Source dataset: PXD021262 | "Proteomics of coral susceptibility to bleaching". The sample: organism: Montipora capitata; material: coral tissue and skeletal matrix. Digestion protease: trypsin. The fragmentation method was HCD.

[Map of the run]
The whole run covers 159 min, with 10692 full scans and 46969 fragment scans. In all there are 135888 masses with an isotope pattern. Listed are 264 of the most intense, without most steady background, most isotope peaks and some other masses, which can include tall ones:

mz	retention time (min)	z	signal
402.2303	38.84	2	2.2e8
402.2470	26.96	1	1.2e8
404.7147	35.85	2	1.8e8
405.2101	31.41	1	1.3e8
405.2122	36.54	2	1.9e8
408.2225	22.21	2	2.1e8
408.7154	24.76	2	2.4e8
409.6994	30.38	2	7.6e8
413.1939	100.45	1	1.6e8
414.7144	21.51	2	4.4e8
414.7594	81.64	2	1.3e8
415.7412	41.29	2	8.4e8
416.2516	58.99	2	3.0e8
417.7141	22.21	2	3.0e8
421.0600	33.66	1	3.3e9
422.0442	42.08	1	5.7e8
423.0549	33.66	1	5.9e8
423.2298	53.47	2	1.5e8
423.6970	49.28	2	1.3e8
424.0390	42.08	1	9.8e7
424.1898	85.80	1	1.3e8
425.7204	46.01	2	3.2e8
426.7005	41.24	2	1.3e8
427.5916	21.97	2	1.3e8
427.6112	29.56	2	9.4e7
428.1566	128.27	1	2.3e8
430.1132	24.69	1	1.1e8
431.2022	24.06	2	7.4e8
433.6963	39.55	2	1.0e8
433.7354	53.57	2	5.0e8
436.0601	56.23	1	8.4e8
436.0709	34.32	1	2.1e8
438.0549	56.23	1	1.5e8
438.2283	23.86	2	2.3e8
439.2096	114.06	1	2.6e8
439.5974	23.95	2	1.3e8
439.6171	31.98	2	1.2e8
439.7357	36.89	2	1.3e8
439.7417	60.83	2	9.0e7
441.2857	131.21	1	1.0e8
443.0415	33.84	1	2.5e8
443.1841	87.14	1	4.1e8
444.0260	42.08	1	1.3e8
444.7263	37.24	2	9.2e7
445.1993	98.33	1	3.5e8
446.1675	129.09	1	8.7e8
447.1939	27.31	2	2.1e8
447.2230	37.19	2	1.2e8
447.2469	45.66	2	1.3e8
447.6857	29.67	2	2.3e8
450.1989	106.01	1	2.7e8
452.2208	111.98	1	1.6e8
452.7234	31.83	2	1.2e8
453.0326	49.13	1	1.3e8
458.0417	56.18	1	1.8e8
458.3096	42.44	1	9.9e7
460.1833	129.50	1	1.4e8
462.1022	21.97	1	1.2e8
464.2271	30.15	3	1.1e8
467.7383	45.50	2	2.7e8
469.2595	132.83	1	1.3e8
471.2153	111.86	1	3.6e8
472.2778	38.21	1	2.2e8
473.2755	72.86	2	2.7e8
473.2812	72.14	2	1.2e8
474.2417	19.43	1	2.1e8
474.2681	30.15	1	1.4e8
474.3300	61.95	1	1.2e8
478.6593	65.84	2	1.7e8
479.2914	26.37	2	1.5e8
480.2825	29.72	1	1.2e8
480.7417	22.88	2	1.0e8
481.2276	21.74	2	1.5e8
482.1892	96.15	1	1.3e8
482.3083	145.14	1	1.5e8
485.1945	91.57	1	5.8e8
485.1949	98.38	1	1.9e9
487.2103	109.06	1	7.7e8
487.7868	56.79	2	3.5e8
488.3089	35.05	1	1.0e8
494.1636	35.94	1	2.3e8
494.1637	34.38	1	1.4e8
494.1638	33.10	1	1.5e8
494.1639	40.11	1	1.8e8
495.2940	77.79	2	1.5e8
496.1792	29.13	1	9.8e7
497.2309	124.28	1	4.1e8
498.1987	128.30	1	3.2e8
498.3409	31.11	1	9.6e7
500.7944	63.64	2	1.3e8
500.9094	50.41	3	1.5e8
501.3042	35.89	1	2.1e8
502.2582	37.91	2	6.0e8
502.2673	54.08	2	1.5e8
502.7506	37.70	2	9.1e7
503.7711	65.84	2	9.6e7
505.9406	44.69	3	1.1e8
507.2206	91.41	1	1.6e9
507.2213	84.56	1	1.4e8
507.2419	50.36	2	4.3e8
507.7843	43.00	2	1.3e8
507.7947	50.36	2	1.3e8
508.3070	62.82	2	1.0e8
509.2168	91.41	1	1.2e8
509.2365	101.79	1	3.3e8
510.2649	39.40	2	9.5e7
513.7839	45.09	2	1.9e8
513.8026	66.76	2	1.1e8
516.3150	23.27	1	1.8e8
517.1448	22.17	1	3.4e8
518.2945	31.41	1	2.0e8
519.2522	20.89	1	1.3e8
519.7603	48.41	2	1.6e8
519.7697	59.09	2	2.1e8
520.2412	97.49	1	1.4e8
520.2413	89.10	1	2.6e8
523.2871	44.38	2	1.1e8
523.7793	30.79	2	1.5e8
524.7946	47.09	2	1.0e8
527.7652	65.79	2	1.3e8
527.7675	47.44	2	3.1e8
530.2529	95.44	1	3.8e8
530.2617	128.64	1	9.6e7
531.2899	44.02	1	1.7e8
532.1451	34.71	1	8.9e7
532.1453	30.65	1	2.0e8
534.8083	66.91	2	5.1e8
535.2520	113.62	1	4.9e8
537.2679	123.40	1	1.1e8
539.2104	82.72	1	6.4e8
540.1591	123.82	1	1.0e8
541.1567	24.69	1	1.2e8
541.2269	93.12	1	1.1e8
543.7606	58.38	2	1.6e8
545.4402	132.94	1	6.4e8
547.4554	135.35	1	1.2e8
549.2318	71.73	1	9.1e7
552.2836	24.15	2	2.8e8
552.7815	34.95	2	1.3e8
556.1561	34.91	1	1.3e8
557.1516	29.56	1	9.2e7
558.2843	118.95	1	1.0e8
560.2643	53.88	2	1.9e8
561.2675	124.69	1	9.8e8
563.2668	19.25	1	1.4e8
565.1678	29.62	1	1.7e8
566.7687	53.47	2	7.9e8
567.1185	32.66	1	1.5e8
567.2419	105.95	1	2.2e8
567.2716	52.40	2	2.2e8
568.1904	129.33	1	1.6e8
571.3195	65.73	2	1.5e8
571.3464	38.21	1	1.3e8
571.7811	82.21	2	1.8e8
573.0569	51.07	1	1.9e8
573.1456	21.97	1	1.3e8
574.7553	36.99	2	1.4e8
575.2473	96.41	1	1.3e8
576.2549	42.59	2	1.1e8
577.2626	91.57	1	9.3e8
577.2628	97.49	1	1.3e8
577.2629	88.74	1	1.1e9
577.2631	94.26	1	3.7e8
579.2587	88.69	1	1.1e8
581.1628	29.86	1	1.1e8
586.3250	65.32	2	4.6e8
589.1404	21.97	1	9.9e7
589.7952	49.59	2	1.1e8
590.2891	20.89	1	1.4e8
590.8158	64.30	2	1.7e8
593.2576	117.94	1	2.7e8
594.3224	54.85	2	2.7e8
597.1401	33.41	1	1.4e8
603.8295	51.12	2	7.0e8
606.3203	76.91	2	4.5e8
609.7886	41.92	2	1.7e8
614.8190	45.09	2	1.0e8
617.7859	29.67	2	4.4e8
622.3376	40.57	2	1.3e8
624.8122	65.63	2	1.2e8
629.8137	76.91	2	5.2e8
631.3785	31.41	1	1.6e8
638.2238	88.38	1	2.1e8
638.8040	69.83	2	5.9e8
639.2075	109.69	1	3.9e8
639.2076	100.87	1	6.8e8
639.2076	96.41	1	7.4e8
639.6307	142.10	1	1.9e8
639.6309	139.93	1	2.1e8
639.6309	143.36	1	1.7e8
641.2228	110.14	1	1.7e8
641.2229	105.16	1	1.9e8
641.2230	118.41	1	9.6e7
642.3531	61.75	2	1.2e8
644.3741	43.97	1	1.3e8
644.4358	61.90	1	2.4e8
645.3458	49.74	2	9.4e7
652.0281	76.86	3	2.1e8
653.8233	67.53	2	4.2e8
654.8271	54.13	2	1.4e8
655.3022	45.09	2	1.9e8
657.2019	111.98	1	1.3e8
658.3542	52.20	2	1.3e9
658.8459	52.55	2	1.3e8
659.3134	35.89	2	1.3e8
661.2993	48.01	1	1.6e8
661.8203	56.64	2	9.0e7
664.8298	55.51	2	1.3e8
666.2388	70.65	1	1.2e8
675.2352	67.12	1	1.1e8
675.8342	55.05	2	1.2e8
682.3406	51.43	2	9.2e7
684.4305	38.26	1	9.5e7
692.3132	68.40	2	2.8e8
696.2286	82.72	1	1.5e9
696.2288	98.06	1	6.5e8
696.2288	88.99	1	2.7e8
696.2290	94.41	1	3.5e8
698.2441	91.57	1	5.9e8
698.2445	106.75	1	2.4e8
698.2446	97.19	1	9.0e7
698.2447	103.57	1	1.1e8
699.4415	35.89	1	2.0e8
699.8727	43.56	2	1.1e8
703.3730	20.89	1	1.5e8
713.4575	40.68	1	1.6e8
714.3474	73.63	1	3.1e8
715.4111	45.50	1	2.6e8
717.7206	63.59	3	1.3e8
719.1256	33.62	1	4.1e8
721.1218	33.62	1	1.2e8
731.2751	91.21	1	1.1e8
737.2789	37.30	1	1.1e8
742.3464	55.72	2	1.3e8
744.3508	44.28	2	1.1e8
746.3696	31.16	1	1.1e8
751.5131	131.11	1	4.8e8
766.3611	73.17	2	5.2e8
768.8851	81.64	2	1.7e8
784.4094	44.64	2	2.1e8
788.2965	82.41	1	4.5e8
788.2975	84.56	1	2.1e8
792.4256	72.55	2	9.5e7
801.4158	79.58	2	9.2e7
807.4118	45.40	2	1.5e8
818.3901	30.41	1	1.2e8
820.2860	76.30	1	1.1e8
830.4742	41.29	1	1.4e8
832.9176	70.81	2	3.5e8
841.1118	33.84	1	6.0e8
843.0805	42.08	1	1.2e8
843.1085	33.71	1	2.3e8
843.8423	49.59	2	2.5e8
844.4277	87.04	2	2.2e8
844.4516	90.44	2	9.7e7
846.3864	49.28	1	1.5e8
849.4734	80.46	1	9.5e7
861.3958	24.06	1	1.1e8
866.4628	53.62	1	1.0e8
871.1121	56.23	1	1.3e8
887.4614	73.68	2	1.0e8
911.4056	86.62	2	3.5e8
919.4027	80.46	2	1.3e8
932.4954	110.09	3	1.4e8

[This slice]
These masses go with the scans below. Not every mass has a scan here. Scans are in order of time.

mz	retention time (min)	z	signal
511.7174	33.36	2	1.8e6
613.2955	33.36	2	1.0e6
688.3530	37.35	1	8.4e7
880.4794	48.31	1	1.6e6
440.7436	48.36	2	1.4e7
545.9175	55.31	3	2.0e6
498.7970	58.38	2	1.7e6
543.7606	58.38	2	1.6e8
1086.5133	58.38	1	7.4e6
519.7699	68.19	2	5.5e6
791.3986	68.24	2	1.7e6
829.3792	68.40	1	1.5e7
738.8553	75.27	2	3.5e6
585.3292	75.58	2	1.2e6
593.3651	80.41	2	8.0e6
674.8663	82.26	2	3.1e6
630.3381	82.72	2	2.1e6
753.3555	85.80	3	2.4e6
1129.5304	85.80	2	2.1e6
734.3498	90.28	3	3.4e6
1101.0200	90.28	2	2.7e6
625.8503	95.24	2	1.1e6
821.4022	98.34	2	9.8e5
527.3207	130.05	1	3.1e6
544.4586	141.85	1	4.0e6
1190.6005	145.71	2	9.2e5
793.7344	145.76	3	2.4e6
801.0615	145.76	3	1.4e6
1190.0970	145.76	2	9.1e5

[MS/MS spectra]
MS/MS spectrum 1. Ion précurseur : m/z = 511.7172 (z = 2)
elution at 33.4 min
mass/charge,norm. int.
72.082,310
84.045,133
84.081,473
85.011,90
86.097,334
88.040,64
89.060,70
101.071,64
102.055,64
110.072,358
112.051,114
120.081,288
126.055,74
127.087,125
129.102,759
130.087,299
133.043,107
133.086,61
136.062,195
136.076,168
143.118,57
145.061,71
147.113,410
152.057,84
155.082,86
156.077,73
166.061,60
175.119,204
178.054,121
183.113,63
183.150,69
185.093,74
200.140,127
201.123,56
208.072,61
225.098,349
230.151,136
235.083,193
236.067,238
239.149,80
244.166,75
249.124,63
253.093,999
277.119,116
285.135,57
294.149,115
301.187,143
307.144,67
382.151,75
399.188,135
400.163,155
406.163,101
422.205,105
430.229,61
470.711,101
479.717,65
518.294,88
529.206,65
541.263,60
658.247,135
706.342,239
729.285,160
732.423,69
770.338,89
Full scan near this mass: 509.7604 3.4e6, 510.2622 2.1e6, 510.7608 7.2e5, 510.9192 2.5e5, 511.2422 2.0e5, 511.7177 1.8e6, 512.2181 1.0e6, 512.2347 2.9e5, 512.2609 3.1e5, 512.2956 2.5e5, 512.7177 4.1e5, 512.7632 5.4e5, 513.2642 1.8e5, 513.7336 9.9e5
Top hit: DHFEEAM[Oxidation]K, 99%
Labelled peaks: 84.045 immonium E-H2O | 84.081 immonium K-NH3 | 88.040 a1 | 102.055 immonium E | 110.072 immonium H | 120.081 immonium F | 129.102 y1-H2O | 130.087 y1-NH3 | 147.113 y1 | 225.098 a2 | 230.151 y2-CH4SO | 235.083 b2-H2O | 253.093 b2 | 277.119 y2-NH3 | 294.149 y2 | 301.187 y3-CH4SO | 382.151 b3-H2O | 400.163 b3 | 406.163 internal-FEE | 430.229 y4-CH4SO | 479.717 p-CH4SO++ | 529.206 b4 | 658.247 b5 | 706.342 y6-CH4SO | 729.285 b6 | 770.338 y6

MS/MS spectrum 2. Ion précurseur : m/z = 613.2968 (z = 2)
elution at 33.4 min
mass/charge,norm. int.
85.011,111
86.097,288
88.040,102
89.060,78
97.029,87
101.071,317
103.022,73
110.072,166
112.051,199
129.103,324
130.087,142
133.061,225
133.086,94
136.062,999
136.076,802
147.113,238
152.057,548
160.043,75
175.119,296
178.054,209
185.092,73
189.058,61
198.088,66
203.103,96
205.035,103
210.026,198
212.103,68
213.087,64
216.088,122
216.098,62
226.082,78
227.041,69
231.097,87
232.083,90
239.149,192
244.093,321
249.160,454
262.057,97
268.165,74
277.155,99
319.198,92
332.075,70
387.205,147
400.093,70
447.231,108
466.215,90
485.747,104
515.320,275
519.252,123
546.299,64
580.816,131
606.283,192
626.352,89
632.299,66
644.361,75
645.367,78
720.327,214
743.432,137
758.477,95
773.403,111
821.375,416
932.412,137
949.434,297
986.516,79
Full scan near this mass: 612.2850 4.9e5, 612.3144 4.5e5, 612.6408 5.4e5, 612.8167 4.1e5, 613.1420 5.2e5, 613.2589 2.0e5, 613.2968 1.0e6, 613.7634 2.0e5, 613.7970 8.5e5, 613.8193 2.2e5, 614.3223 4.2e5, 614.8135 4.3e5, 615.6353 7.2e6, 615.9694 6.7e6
Top hit: YLQTNSGASER, 99%
Labelled peaks: 86.097 immonium L/I | 101.071 immonium Q | 136.076 immonium Y | 175.119 y1 | 198.088 internal-SGA-H2O | 216.098 internal-SGA | 249.160 a2 | 277.155 b2 | 387.205 b3-H2O | 466.215 y9-H2O++ | 519.252 y5 | 606.283 y6 | 720.327 y7 | 821.375 y8 | 932.412 y9-NH3 | 949.434 y9

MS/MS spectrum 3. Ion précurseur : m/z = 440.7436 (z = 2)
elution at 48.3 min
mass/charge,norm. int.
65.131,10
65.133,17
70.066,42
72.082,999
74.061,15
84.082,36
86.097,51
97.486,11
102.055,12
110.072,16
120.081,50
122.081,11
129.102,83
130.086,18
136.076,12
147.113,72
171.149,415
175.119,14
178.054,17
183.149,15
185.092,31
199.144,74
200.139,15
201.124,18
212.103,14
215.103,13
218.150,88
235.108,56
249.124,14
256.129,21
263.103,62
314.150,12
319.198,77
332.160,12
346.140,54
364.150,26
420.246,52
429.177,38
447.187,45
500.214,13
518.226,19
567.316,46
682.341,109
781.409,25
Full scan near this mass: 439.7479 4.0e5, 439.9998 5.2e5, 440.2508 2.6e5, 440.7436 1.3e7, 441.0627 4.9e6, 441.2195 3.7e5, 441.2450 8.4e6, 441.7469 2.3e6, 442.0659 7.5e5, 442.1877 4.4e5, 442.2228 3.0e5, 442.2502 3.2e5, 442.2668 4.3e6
Top hit: VVDFTTAK, 99%
Labelled peaks: 72.082 immonium V | 74.061 immonium T | 84.082 immonium K-NH3 | 120.081 immonium F | 129.102 y1-H2O | 130.086 y1-NH3 | 147.113 y1 | 171.149 a2 | 199.144 b2 | 200.139 y2-H2O | 201.124 y2-NH3 | 215.103 internal-VD | 218.150 y2 | 235.108 internal-DF-CO | 249.124 internal-FT | 263.103 internal-DF | 319.198 y3 | 346.140 internal-DFT-H2O | 364.150 internal-DFT | 420.246 y4 | 567.316 y5 | 682.341 y6 | 781.409 y7

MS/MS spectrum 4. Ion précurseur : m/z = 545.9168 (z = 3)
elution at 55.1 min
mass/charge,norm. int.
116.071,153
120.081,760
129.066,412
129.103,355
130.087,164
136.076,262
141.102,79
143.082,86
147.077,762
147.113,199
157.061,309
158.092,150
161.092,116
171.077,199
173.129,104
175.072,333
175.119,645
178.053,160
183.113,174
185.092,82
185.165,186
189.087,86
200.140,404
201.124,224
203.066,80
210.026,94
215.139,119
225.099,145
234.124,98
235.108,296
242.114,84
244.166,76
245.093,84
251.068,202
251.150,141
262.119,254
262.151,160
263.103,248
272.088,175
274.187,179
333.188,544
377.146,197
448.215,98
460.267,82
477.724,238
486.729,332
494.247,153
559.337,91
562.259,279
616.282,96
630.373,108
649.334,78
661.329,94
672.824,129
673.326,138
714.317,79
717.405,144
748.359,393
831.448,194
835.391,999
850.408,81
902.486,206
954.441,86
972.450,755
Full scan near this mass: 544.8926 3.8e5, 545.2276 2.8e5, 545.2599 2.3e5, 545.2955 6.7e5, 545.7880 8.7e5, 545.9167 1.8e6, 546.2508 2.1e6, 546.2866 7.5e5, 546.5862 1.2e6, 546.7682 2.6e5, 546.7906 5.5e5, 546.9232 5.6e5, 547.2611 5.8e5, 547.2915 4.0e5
Top hit: SSDFNIHSSVNDASR, 99%
Labelled peaks: 120.081 immonium F | 147.077 a2 | 157.061 b2-H2O | 158.092 y1-NH3 | 175.072 b2 | 175.119 y1 | 203.066 internal-SD | 225.099 internal-HS | 234.124 internal-FN-CO | 235.108 internal-DF-CO | 251.150 internal-IH | 262.119 internal-FN | 262.151 y2 | 263.103 internal-DF | 272.088 b3-H2O | 333.188 y3 | 377.146 internal-DFN | 448.215 y4 | 477.724 y9-H2O++ | 486.729 y9++ | 562.259 y5 | 661.329 y6 | 748.359 y7 | 835.391 y8 | 954.441 y9-H2O | 972.450 y9

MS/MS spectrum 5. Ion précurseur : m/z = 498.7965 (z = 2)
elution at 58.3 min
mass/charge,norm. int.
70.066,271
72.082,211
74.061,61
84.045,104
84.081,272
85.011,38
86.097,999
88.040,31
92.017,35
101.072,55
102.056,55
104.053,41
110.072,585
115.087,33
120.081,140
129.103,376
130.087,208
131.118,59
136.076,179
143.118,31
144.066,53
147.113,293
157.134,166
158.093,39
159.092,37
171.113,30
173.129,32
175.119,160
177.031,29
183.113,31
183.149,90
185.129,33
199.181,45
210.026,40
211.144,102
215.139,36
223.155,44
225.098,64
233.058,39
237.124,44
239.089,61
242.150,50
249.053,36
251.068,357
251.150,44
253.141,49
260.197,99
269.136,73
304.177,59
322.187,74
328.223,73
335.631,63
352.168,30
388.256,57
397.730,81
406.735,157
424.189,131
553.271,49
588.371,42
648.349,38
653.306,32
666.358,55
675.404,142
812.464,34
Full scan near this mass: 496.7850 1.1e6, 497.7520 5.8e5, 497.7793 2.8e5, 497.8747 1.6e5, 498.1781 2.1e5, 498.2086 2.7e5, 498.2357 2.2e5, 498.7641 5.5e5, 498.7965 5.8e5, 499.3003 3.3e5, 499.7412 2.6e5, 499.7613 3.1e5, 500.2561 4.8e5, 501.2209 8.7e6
Top hit: ALHSSIGALK, 99%
Labelled peaks: 84.081 immonium K-NH3 | 86.097 immonium L/I | 110.072 immonium H | 129.103 y1-H2O | 130.087 y1-NH3 | 143.118 internal-IG-CO | 147.113 y1 | 157.134 a2 | 171.113 internal-IG | 185.129 b2 | 223.155 internal-LH-CO | 225.098 internal-HS | 242.150 internal-IGA | 251.150 internal-LH | 260.197 y2 | 304.177 b3-H2O | 322.187 b3 | 388.256 y4 | 397.730 y8-H2O++ | 406.735 y8++ | 588.371 y6 | 648.349 b7-H2O | 666.358 b7 | 675.404 y7 | 812.464 y8

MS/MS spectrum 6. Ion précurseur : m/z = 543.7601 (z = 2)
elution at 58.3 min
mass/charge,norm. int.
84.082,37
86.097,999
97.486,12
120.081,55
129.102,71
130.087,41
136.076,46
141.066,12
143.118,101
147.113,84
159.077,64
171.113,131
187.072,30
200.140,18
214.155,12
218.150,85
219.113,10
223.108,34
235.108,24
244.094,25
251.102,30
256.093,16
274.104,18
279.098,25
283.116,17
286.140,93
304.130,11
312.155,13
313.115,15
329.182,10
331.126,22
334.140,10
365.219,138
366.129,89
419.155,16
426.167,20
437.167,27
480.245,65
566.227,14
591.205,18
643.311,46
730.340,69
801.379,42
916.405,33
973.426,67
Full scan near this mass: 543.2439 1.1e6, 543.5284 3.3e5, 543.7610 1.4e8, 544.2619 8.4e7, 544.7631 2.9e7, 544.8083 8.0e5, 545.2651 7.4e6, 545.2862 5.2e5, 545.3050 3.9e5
Top hit: LGDASYN[Deamidated]FAK, 99%
Labelled peaks: 84.082 immonium K-NH3 | 86.097 immonium L/I | 120.081 immonium F | 129.102 y1-H2O | 130.087 y1-NH3 | 136.076 immonium Y | 141.066 internal-AS-H2O | 143.118 a2 | 147.113 y1 | 159.077 internal-AS | 171.113 b2 | 187.072 internal-DA | 200.140 y2-H2O | 218.150 y2 | 219.113 internal-FA | 223.108 internal-SY-CO | 244.094 internal-GDA | 251.102 internal-SY | 256.093 internal-DAS-H2O | 274.104 internal-DAS | 279.098 internal-YN[Deamidated] | 286.140 b3 | 331.126 internal-GDAS | 334.140 internal-N[Deamidated]FA | 365.219 y3 | 366.129 internal-SYN[Deamidated] | 426.167 internal-YN[Deamidated]F | 437.167 internal-DASY | 480.245 y4 | 643.311 y5 | 730.340 y6 | 801.379 y7 | 916.405 y8 | 973.426 y9

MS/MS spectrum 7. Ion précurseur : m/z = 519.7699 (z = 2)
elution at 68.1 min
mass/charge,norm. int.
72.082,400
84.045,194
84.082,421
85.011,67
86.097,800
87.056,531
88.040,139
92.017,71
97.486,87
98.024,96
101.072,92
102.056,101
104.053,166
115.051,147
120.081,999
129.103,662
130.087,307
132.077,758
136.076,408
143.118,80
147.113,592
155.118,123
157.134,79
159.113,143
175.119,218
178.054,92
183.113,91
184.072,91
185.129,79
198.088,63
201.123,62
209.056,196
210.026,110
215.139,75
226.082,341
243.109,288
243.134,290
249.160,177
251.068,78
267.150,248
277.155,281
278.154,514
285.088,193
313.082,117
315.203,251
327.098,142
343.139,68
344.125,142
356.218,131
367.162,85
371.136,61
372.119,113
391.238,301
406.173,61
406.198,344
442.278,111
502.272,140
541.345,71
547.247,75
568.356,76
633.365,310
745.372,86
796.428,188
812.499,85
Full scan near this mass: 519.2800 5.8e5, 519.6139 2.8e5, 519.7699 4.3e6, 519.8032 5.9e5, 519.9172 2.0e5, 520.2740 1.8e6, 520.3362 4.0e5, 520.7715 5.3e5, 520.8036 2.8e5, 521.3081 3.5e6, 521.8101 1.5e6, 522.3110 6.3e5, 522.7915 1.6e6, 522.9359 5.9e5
Top hit: NQYLEIMK, 95%
Labelled peaks: 84.045 immonium E-H2O | 84.082 immonium K-NH3 | 86.097 immonium L/I | 87.056 a1 | 101.072 immonium Q | 102.056 immonium E | 104.053 immonium M | 129.103 y1-H2O | 130.087 y1-NH3 | 136.076 immonium Y | 147.113 y1 | 226.082 b2-NH3 | 243.109 b2 | 278.154 y2 | 356.218 internal-LEI | 391.238 y3 | 406.173 b3 | 406.198 internal-YLE | 502.272 y4-H2O | 633.365 y5 | 796.428 y6

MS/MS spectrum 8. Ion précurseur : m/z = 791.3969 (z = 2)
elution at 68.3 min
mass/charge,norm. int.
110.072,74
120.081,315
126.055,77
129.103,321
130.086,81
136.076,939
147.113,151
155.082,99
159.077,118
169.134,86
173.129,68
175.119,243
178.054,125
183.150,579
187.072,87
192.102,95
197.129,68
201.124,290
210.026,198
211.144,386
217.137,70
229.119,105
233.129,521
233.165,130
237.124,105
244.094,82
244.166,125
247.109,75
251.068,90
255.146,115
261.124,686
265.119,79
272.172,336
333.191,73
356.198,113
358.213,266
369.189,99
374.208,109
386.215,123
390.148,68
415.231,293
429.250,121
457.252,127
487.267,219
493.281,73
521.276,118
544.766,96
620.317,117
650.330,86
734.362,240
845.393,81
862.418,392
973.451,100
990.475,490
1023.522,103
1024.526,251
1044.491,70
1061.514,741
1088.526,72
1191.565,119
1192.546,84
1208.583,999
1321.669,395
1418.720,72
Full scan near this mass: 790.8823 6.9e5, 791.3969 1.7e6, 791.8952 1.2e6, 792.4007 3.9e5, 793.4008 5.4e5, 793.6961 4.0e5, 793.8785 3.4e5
Top hit: YPIFAQQNYANPR, 99%
Labelled peaks: 120.081 immonium F | 136.076 immonium Y | 175.119 y1 | 183.150 internal-PI-CO | 211.144 internal-PI | 233.129 a2 | 255.146 y2-NH3 | 261.124 b2 | 272.172 y2 | 356.198 b3-H2O | 358.213 internal-PIF | 369.189 y3-NH3 | 374.208 b3 | 386.215 y3 | 429.250 internal-PIFA | 457.252 y4 | 493.281 a4 | 521.276 b4 | 620.317 y5 | 734.362 y6 | 845.393 y7-NH3 | 862.418 y7 | 973.451 y8-NH3 | 990.475 y8 | 1044.491 y9-NH3 | 1061.514 y9 | 1191.565 y10-NH3 | 1208.583 y10 | 1321.669 y11 | 1418.720 y12

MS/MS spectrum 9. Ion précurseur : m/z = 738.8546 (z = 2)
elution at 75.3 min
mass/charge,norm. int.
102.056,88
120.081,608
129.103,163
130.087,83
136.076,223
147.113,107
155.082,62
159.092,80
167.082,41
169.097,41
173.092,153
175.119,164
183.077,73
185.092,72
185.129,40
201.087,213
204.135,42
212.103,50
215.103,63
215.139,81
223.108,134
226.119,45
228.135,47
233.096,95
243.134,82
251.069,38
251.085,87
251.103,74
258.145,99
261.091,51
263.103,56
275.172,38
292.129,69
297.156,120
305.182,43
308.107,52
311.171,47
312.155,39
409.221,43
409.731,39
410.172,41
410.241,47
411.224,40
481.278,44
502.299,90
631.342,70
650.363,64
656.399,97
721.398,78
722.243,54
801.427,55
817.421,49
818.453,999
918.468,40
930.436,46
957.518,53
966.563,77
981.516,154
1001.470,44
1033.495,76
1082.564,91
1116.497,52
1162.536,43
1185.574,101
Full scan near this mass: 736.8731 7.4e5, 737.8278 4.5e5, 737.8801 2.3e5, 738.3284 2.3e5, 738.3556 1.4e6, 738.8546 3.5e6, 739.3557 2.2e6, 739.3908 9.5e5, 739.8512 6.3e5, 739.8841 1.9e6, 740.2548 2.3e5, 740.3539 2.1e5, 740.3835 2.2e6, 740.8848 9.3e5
Top hit: SGFCTYPAGAIAYR, 99%
Labelled peaks: 120.081 immonium F | 136.076 immonium Y | 169.097 internal-PA | 175.119 y1 | 185.129 internal-AI | 226.119 internal-PAG | 251.085 internal-FC | 292.129 b3 | 297.156 internal-PAGA | 308.107 internal-GFC | 409.221 y3 | 409.731 y8++ | 410.241 internal-PAGAI | 481.278 internal-PAGAIA | 650.363 y6 | 721.398 y7 | 801.427 y8-NH3 | 818.453 y8 | 981.516 y9 | 1082.564 y10 | 1185.574 y11

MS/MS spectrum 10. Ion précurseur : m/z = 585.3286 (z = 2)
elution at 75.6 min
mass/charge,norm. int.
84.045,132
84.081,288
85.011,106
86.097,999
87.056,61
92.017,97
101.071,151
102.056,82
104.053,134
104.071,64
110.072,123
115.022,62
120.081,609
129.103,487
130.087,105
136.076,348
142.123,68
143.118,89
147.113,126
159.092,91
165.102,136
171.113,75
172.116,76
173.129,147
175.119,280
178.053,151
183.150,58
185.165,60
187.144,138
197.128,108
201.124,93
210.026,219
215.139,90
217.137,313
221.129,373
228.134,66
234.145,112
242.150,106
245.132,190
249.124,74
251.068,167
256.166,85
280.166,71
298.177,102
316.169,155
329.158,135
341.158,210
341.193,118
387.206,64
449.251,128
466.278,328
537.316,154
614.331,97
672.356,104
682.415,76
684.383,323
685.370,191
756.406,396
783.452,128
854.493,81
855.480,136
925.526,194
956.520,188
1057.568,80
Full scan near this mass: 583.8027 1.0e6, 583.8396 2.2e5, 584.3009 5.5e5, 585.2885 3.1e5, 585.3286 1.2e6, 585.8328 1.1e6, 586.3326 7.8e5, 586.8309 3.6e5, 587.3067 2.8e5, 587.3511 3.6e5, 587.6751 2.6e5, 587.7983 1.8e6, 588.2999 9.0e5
Top hit: MLAAVFAPPPR, 99%
Labelled peaks: 86.097 immonium L/I | 104.053 immonium M | 120.081 immonium F | 175.119 y1 | 217.137 a2 | 242.150 internal-AAV | 245.132 b2 | 256.166 internal-LAA | 316.169 b3 | 387.206 b4 | 449.251 y4-NH3 | 466.278 y4 | 537.316 y5 | 684.383 y6 | 783.452 y7 | 854.493 y8 | 925.526 y9

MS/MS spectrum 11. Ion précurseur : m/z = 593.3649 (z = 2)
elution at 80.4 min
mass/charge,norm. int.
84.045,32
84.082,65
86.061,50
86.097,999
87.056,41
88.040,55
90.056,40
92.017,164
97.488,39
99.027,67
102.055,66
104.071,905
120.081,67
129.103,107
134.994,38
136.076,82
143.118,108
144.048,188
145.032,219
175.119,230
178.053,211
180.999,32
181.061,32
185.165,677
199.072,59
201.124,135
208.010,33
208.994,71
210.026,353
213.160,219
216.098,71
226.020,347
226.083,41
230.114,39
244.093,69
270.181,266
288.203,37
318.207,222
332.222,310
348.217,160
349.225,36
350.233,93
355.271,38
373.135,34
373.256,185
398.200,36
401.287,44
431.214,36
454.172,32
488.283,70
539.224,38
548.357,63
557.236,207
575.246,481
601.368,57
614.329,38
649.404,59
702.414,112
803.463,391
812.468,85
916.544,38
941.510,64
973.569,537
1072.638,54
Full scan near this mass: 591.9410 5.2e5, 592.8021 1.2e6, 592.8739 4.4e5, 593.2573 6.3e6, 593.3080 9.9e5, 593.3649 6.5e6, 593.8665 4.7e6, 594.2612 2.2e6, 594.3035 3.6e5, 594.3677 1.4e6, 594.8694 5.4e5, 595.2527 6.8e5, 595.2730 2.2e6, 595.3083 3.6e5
Top hit: IVGITTLDVVR, 99%
Labelled peaks: 86.097 immonium L/I | 88.040 immonium D | 175.119 y1 | 185.165 a2 | 213.160 b2 | 270.181 b3 | 373.256 y3 | 431.214 internal-TTLD | 488.283 y4 | 601.368 y5 | 702.414 y6 | 803.463 y7 | 916.544 y8 | 973.569 y9 | 1072.638 y10

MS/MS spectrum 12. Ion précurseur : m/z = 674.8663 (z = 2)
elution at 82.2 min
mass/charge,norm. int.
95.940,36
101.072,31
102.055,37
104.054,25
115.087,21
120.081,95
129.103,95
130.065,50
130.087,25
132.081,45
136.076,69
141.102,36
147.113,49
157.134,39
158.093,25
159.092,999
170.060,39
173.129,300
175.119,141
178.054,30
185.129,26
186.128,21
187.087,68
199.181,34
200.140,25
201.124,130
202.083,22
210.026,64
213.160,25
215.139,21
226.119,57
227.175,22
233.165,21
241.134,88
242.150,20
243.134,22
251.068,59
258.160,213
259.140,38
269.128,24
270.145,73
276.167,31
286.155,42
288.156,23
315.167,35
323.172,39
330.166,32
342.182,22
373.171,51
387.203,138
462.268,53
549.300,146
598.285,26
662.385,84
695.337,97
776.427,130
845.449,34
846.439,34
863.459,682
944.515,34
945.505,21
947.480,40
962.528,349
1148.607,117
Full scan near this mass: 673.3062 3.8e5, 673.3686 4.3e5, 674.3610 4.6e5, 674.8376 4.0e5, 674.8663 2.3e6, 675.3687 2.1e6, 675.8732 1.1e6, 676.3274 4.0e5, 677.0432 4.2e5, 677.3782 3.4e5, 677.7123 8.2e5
Top hit: SLWVSNLSSVTR, 99%
Labelled peaks: 158.093 y1-NH3 | 159.092 immonium W | 173.129 a2 | 175.119 y1 | 201.124 b2 | 202.083 internal-SN | 258.160 internal-WV-CO | 259.140 y2-NH3 | 270.145 internal-LSS-H2O | 276.167 y2 | 286.155 internal-WV | 288.156 internal-LSS | 315.167 internal-SNL | 387.203 b3 | 462.268 y4 | 549.300 y5 | 662.385 y6 | 776.427 y7 | 845.449 y8-H2O | 846.439 y8-NH3 | 863.459 y8 | 944.515 y9-H2O | 945.505 y9-NH3 | 962.528 y9 | 1148.607 y10

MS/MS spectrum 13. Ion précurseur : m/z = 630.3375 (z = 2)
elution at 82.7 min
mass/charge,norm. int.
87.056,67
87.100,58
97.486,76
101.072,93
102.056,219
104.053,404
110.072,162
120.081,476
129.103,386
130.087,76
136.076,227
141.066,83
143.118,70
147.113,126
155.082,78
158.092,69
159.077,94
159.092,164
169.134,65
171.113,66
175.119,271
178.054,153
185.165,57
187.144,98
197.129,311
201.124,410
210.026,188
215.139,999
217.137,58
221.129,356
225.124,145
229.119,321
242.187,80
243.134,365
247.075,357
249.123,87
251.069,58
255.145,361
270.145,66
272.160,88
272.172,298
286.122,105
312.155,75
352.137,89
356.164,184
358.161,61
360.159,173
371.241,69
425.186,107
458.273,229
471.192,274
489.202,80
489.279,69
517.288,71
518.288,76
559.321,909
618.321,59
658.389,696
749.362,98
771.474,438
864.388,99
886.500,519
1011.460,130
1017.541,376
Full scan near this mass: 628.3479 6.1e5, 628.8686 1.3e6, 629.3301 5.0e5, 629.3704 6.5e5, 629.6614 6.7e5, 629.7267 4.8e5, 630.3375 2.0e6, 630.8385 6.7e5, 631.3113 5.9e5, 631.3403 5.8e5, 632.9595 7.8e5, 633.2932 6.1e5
Top hit: ELMDLVTSVPR, 99%
Labelled peaks: 102.056 a1 | 104.053 immonium M | 158.092 y1-NH3 | 169.134 internal-VP-CO | 175.119 y1 | 197.129 internal-VP | 201.124 internal-VT | 215.139 a2 | 225.124 b2-H2O | 229.119 internal-DL | 243.134 b2 | 247.075 internal-MD | 255.145 y2-NH3 | 272.172 y2 | 356.164 b3-H2O | 360.159 internal-LMD | 371.241 y3 | 458.273 y4 | 471.192 b4-H2O | 489.202 b4 | 559.321 y5 | 658.389 y6 | 771.474 y7 | 886.500 y8 | 1017.541 y9

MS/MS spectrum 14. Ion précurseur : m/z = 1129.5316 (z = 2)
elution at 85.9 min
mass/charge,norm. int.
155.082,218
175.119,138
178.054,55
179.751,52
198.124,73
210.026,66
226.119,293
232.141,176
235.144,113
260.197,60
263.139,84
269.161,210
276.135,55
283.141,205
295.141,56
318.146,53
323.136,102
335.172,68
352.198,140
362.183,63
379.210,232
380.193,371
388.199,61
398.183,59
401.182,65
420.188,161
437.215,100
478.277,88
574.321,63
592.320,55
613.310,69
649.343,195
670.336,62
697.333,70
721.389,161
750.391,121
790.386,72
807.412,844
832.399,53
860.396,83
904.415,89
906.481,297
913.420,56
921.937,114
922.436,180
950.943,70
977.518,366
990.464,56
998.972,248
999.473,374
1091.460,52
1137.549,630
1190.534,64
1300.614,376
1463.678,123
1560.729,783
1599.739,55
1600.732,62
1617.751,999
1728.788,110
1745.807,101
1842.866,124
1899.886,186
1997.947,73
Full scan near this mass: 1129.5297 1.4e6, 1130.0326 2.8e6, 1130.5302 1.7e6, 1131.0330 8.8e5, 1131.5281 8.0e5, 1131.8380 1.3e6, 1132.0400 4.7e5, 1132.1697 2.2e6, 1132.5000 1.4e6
Top hit: GGFPGPQGPYYC[Carbamidomethyl]AVGTGNVFGR, 99%
Labelled peaks: 155.082 internal-PG | 175.119 y1 | 198.124 internal-PQ-CO | 226.119 internal-PQ | 232.141 y2 | 283.141 internal-GPQ | 318.146 internal-GPY | 362.183 y3-NH3 | 379.210 y3 | 380.193 internal-PGPQ | 398.183 b5-H2O | 437.215 internal-PGPQG | 478.277 y4 | 592.320 y5 | 649.343 y6 | 750.391 y7 | 790.386 y8-NH3 | 807.412 y8 | 906.481 y9 | 913.420 y17-NH3++ | 921.937 y17++ | 922.436 y17++ isotope | 977.518 y10 | 990.464 y19-NH3++ | 998.972 y19++ | 999.473 y19++ isotope | 1137.549 y11 | 1300.614 y12 | 1463.678 y13 | 1560.729 y14 | 1599.739 y15-H2O | 1600.732 y15-NH3 | 1617.751 y15 | 1728.788 y16-NH3 | 1745.807 y16 | 1842.866 y17 | 1899.886 y18

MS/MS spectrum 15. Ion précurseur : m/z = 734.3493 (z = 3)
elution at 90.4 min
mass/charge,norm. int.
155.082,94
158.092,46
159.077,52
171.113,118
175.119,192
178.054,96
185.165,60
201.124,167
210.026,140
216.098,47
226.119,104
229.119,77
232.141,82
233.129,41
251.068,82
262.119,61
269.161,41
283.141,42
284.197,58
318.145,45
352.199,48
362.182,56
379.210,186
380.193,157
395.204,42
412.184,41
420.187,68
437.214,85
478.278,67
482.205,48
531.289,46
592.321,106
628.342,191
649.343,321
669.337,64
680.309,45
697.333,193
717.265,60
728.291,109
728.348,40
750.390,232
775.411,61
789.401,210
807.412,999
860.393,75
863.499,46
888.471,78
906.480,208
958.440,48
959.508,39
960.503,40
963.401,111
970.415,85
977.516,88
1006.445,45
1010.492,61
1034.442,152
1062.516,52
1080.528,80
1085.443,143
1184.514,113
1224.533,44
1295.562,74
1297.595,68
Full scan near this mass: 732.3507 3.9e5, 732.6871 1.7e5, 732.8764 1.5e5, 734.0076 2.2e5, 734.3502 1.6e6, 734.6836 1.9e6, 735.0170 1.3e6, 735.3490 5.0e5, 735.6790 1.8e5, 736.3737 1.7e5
Compared with scan 14, the neutral mass is about 57.02 Da lighter. Recurring here: that scan's y3, y4, y5, y6, y7, y8, y9 and y10. Shifted by that mass: scan 14's y11 to 1080.528.
Top hit: GGFPGPQGPYYCAVGTGNVFGR, 99%
Labelled peaks: 155.082 internal-PG | 158.092 y1-NH3 | 159.077 internal-GT | 171.113 internal-AV | 175.119 y1 | 216.098 internal-GTG | 226.119 internal-PQ | 232.141 y2 | 262.119 b3 | 283.141 internal-GPQ | 318.145 internal-GPY | 362.182 y3-NH3 | 379.210 y3 | 380.193 internal-PGPQ | 395.204 y8-H2O++ | 437.214 internal-PGPQG | 478.278 y4 | 592.321 y5 | 649.343 y6 | 728.348 p-H2O+++ | 750.390 y7 | 789.401 y8-H2O | 807.412 y8 | 888.471 y9-H2O | 906.480 y9 | 958.440 b10 | 959.508 y10-H2O | 960.503 y10-H2O isotope | 977.516 y10 | 1062.516 y11-H2O | 1080.528 y11 | 1295.562 b13

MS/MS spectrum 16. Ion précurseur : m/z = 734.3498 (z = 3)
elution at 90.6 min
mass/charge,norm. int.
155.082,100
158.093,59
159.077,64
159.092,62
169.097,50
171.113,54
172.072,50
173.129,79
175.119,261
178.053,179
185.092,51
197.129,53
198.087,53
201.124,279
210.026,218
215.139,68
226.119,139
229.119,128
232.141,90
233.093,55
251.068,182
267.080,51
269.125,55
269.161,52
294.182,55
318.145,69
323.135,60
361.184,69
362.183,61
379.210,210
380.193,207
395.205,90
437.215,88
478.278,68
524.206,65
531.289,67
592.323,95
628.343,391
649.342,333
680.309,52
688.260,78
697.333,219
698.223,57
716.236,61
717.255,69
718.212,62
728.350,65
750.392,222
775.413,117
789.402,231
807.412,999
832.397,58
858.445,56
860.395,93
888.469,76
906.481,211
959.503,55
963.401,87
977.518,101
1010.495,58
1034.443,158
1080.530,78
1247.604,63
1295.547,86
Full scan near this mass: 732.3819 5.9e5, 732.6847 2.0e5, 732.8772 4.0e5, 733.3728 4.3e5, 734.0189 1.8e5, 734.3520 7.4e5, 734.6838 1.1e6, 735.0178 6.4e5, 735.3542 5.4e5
Same precursor as scan 15 and at about the same time. Recurring here: that scan's y4, y5, y6, y7, y8, y9, y10 and y11.
Top hit: GGFPGPQGPYYCAVGTGNVFGR, 99%
Labelled peaks: 155.082 internal-PG | 158.093 y1-NH3 | 159.077 internal-GT | 171.113 internal-AV | 172.072 internal-GN | 175.119 y1 | 226.119 internal-PQ | 232.141 y2 | 267.080 internal-YC | 318.145 internal-GPY | 362.183 y3-NH3 | 379.210 y3 | 380.193 internal-PGPQ | 395.205 y8-H2O++ | 437.215 internal-PGPQG | 478.278 y4 | 592.323 y5 | 649.342 y6 | 728.350 p-H2O+++ | 750.392 y7 | 789.402 y8-H2O | 807.412 y8 | 888.469 y9-H2O | 906.481 y9 | 959.503 y10-H2O | 977.518 y10 | 1080.530 y11 | 1295.547 b13

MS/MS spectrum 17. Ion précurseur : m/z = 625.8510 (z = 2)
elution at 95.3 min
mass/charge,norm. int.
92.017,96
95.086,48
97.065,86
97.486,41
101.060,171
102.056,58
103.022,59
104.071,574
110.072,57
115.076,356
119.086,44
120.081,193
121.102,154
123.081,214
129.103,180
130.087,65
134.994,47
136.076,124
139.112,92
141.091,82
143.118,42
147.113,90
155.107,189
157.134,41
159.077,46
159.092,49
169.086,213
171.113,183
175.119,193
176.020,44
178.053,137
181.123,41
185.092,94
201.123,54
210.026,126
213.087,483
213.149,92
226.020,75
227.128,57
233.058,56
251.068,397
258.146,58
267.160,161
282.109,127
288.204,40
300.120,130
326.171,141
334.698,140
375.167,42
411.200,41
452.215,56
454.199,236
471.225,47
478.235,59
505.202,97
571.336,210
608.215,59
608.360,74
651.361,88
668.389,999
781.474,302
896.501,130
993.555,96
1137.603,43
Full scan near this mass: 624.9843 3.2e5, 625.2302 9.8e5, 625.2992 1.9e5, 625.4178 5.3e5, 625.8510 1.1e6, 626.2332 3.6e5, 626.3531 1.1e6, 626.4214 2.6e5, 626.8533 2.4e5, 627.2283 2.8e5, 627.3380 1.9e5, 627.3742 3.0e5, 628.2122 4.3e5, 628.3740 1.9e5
Top hit: LGSPDLPPWLR, 99%
Labelled peaks: 143.118 a2 | 159.092 immonium W | 171.113 b2 | 175.119 y1 | 258.146 b3 | 282.109 internal-SPD-H2O | 288.204 y2 | 300.120 internal-SPD | 326.171 internal-PDL | 334.698 y5++ | 452.215 b5-H2O | 571.336 y4 | 651.361 y5-NH3 | 668.389 y5 | 781.474 y6 | 896.501 y7 | 993.555 y8 | 1137.603 y10

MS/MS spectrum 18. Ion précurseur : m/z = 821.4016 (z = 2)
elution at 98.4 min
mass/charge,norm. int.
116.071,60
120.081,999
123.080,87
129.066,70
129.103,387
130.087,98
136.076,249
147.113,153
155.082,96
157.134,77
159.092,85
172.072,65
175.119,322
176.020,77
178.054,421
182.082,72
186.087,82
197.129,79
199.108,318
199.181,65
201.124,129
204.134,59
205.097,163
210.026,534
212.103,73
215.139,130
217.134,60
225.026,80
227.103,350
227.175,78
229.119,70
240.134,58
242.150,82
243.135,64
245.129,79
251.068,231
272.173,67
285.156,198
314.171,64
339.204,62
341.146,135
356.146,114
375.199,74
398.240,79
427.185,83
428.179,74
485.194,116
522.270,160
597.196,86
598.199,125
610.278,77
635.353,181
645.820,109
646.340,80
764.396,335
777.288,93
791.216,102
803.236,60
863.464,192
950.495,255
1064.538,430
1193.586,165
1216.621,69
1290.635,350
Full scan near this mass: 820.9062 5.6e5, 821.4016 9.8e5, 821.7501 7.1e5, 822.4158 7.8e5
Top hit: FGFPENSVELFAER, 99%
Labelled peaks: 120.081 immonium F | 175.119 y1 | 205.097 b2 | 341.146 internal-PEN | 375.199 y3 | 428.179 internal-PENS | 522.270 y4 | 635.353 y5 | 645.820 y11++ | 764.396 y6 | 863.464 y7 | 950.495 y8 | 1064.538 y9 | 1193.586 y10 | 1290.635 y11

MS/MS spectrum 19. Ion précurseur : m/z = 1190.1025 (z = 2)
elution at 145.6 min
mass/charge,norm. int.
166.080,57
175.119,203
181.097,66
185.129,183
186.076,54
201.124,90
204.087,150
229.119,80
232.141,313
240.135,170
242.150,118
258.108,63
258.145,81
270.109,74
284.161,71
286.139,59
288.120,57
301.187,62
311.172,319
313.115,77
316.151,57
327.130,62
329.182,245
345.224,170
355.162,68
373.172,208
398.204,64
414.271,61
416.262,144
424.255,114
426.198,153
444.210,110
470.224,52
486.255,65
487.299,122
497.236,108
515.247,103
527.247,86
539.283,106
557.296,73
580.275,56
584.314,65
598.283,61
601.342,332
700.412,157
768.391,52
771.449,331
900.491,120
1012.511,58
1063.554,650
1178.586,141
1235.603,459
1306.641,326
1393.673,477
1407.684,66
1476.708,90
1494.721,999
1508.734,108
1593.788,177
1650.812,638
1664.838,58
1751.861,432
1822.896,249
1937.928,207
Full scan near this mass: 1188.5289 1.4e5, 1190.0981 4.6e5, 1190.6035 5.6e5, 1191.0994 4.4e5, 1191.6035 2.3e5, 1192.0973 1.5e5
Top hit: AIGSIDASGVTSAADYEAVNAAIGR, 99%
Labelled peaks: 175.119 y1 | 185.129 b2 | 201.124 internal-SI | 229.119 internal-ID | 232.141 y2 | 240.135 internal-IGS-H2O | 242.150 b3 | 258.108 internal-AAD | 258.145 internal-IGS | 301.187 a4 | 311.172 b4-H2O | 316.151 internal-SID | 329.182 b4 | 345.224 y3 | 373.172 internal-GSID | 416.262 y4 | 424.255 b5-H2O | 487.299 y5 | 539.283 b6-H2O | 557.296 b6 | 584.314 y6-NH3 | 601.342 y6 | 700.412 y7 | 771.449 y8 | 900.491 y9 | 1063.554 y10 | 1178.586 y11 | 1407.684 y14 | 1508.734 y15 | 1664.838 y17 | 1751.861 y18 | 1822.896 y19 | 1937.928 y20

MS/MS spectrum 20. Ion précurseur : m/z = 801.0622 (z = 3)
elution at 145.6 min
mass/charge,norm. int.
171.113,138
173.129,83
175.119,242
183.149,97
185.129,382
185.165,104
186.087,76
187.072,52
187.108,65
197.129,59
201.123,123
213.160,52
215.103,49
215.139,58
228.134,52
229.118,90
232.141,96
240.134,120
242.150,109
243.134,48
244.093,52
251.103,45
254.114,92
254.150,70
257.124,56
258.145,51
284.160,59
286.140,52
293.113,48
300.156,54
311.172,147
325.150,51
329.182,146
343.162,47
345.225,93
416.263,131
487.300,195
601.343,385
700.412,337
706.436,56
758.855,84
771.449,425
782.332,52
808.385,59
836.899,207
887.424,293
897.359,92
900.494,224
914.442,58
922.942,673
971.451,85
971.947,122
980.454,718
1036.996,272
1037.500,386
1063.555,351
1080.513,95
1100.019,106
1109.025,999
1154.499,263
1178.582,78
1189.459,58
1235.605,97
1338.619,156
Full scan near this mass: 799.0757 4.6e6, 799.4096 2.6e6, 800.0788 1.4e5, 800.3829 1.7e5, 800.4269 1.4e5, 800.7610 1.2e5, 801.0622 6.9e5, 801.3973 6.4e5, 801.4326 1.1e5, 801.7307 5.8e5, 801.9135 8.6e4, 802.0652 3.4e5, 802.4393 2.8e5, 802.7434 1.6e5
Relative to scan 19, the neutral mass is about 21.97 Da heavier. Recurring here: that scan's y3, y4, y5, y6, y7, y8, y9 and y10.
Top hit: AIGSIDASGVTSAADYEAVNAAIGR with a sodium ion in place of a proton (+21.982 Da) (unlocalised), 90%
Labelled peaks: 171.113 internal-IG | 173.129 internal-SI-CO | 175.119 y1 | 185.129 b2 | 186.087 internal-NA | 187.072 internal-DA | 201.123 internal-SI | 229.118 internal-ID | 232.141 y2 | 240.134 internal-IGS-H2O | 242.150 b3 | 257.124 internal-NAA | 258.145 internal-IGS | 293.113 internal-YE | 300.156 internal-IDA | 311.172 b4-H2O | 329.182 b4 | 345.225 y3 | 416.263 y4 | 487.300 y5 | 601.343 y6 | 700.412 y7 | 771.449 y8 | 887.424 y18++ | 900.494 y9 | 922.942 y19++ | 971.451 y20-H2O++ | 971.947 y20-NH3++ | 980.454 y20++ | 1036.996 y21++ | 1037.500 y21++ isotope | 1063.555 y10 | 1080.513 y22++ | 1100.019 y23-H2O++ | 1109.025 y23++ | 1338.619 b15

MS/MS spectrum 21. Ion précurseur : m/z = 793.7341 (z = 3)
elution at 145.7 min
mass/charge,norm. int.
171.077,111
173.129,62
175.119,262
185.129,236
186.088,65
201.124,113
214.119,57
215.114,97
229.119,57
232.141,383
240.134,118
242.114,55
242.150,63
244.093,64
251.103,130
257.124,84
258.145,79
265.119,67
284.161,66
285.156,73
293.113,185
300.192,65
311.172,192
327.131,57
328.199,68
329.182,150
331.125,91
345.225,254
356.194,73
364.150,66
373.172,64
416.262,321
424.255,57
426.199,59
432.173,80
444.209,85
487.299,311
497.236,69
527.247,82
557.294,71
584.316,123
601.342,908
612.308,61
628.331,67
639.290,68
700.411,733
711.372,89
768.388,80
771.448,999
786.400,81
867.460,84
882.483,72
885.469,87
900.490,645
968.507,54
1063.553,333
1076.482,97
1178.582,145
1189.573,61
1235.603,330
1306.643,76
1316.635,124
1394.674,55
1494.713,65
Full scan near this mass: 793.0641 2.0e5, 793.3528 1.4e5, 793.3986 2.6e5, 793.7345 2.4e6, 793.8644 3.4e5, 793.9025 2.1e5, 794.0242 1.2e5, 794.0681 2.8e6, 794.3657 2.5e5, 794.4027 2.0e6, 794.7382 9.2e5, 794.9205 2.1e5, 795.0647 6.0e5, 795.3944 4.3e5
Same neutral mass as scan 19, at another charge and at about the same time. The peaks in common include scan 19's y4, y5, y6, y7, y8, y9, y10 and y11.
Top hit: AIGSIDASGVTSAADYEAVNAAIGR, 99%
Labelled peaks: 173.129 internal-SI-CO | 175.119 y1 | 185.129 b2 | 186.088 internal-NA | 201.124 internal-SI | 214.119 internal-VN | 215.114 y2-NH3 | 229.119 internal-ID | 232.141 y2 | 240.134 internal-IGS-H2O | 242.150 b3 | 257.124 internal-NAA | 258.145 internal-IGS | 265.119 internal-YE-CO | 285.156 internal-AVN | 293.113 internal-YE | 311.172 b4-H2O | 328.199 y3-NH3 | 329.182 b4 | 331.125 internal-DASG | 345.225 y3 | 356.194 internal-AVNA | 364.150 internal-YEA | 373.172 internal-GSID | 416.262 y4 | 424.255 b5-H2O | 487.299 y5 | 557.294 b6 | 584.316 y6-NH3 | 601.342 y6 | 628.331 b7 | 700.411 y7 | 771.448 y8 | 882.483 y9-H2O | 900.490 y9 | 1063.553 y10 | 1178.582 y11 | 1316.635 b15

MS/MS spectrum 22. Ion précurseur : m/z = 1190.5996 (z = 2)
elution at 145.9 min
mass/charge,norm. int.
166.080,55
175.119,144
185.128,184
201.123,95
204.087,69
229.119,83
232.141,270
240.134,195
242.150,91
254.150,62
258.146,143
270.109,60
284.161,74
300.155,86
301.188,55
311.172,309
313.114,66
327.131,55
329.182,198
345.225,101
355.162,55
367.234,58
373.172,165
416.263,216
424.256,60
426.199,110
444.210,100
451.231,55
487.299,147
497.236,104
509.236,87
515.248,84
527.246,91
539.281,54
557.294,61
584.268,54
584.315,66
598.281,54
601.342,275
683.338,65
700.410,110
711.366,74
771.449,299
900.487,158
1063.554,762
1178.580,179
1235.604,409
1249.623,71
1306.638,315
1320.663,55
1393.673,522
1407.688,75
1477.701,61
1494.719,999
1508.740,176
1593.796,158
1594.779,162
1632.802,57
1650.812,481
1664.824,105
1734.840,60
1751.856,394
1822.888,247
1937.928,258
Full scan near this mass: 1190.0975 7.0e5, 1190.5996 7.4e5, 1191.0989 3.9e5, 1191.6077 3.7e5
Top hit: AIGSIDASGVTSAADYEAVNAAIGR with an M+1 precursor, 99%
Labelled peaks: 175.119 y1 | 185.128 b2 | 201.123 internal-SI | 229.119 internal-ID | 232.141 y2 | 240.134 internal-IGS-H2O | 242.150 b3 | 258.146 internal-IGS | 300.155 internal-IDA | 301.188 a4 | 311.172 b4-H2O | 329.182 b4 | 345.225 y3 | 373.172 internal-GSID | 416.263 y4 | 424.256 b5-H2O | 487.299 y5 | 539.281 b6-H2O | 557.294 b6 | 584.315 y6-NH3 | 601.342 y6 | 700.410 y7 | 771.449 y8 | 900.487 y9 | 1063.554 y10 | 1178.580 y11 | 1249.623 y12 | 1320.663 y13 | 1407.688 y14 | 1508.740 y15 | 1664.824 y17 | 1734.840 y18-NH3 | 1751.856 y18 | 1822.888 y19 | 1937.928 y20

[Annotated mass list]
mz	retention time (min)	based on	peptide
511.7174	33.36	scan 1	DHFEEAM[Oxidation]K
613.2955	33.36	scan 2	YLQTNSGASER
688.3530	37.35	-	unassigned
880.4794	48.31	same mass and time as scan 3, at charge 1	VVDFTTAK
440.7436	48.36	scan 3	VVDFTTAK
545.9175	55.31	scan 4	SSDFNIHSSVNDASR
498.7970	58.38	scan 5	ALHSSIGALK
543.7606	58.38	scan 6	LGDASYN[Deamidated]FAK
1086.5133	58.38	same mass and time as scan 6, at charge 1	LGDASYN[Deamidated]FAK
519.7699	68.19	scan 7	NQYLEIMK
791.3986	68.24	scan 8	YPIFAQQNYANPR
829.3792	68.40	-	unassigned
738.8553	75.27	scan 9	SGFCTYPAGAIAYR
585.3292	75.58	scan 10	MLAAVFAPPPR
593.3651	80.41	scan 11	IVGITTLDVVR
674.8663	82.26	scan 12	SLWVSNLSSVTR
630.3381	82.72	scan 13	ELMDLVTSVPR
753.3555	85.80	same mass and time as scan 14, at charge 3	GGFPGPQGPYYC[Carbamidomethyl]AVGTGNVFGR
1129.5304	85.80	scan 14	GGFPGPQGPYYC[Carbamidomethyl]AVGTGNVFGR
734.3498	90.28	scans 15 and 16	GGFPGPQGPYYCAVGTGNVFGR
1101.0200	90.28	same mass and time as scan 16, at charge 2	GGFPGPQGPYYCAVGTGNVFGR
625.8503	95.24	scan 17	LGSPDLPPWLR
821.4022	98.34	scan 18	FGFPENSVELFAER
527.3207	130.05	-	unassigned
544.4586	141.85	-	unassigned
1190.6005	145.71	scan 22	AIGSIDASGVTSAADYEAVNAAIGR with an M+1 precursor
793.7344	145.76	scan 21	AIGSIDASGVTSAADYEAVNAAIGR
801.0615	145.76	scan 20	AIGSIDASGVTSAADYEAVNAAIGR, carrying a sodium ion in place of a proton (+21.982 Da) at an undetermined site
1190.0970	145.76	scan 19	AIGSIDASGVTSAADYEAVNAAIGR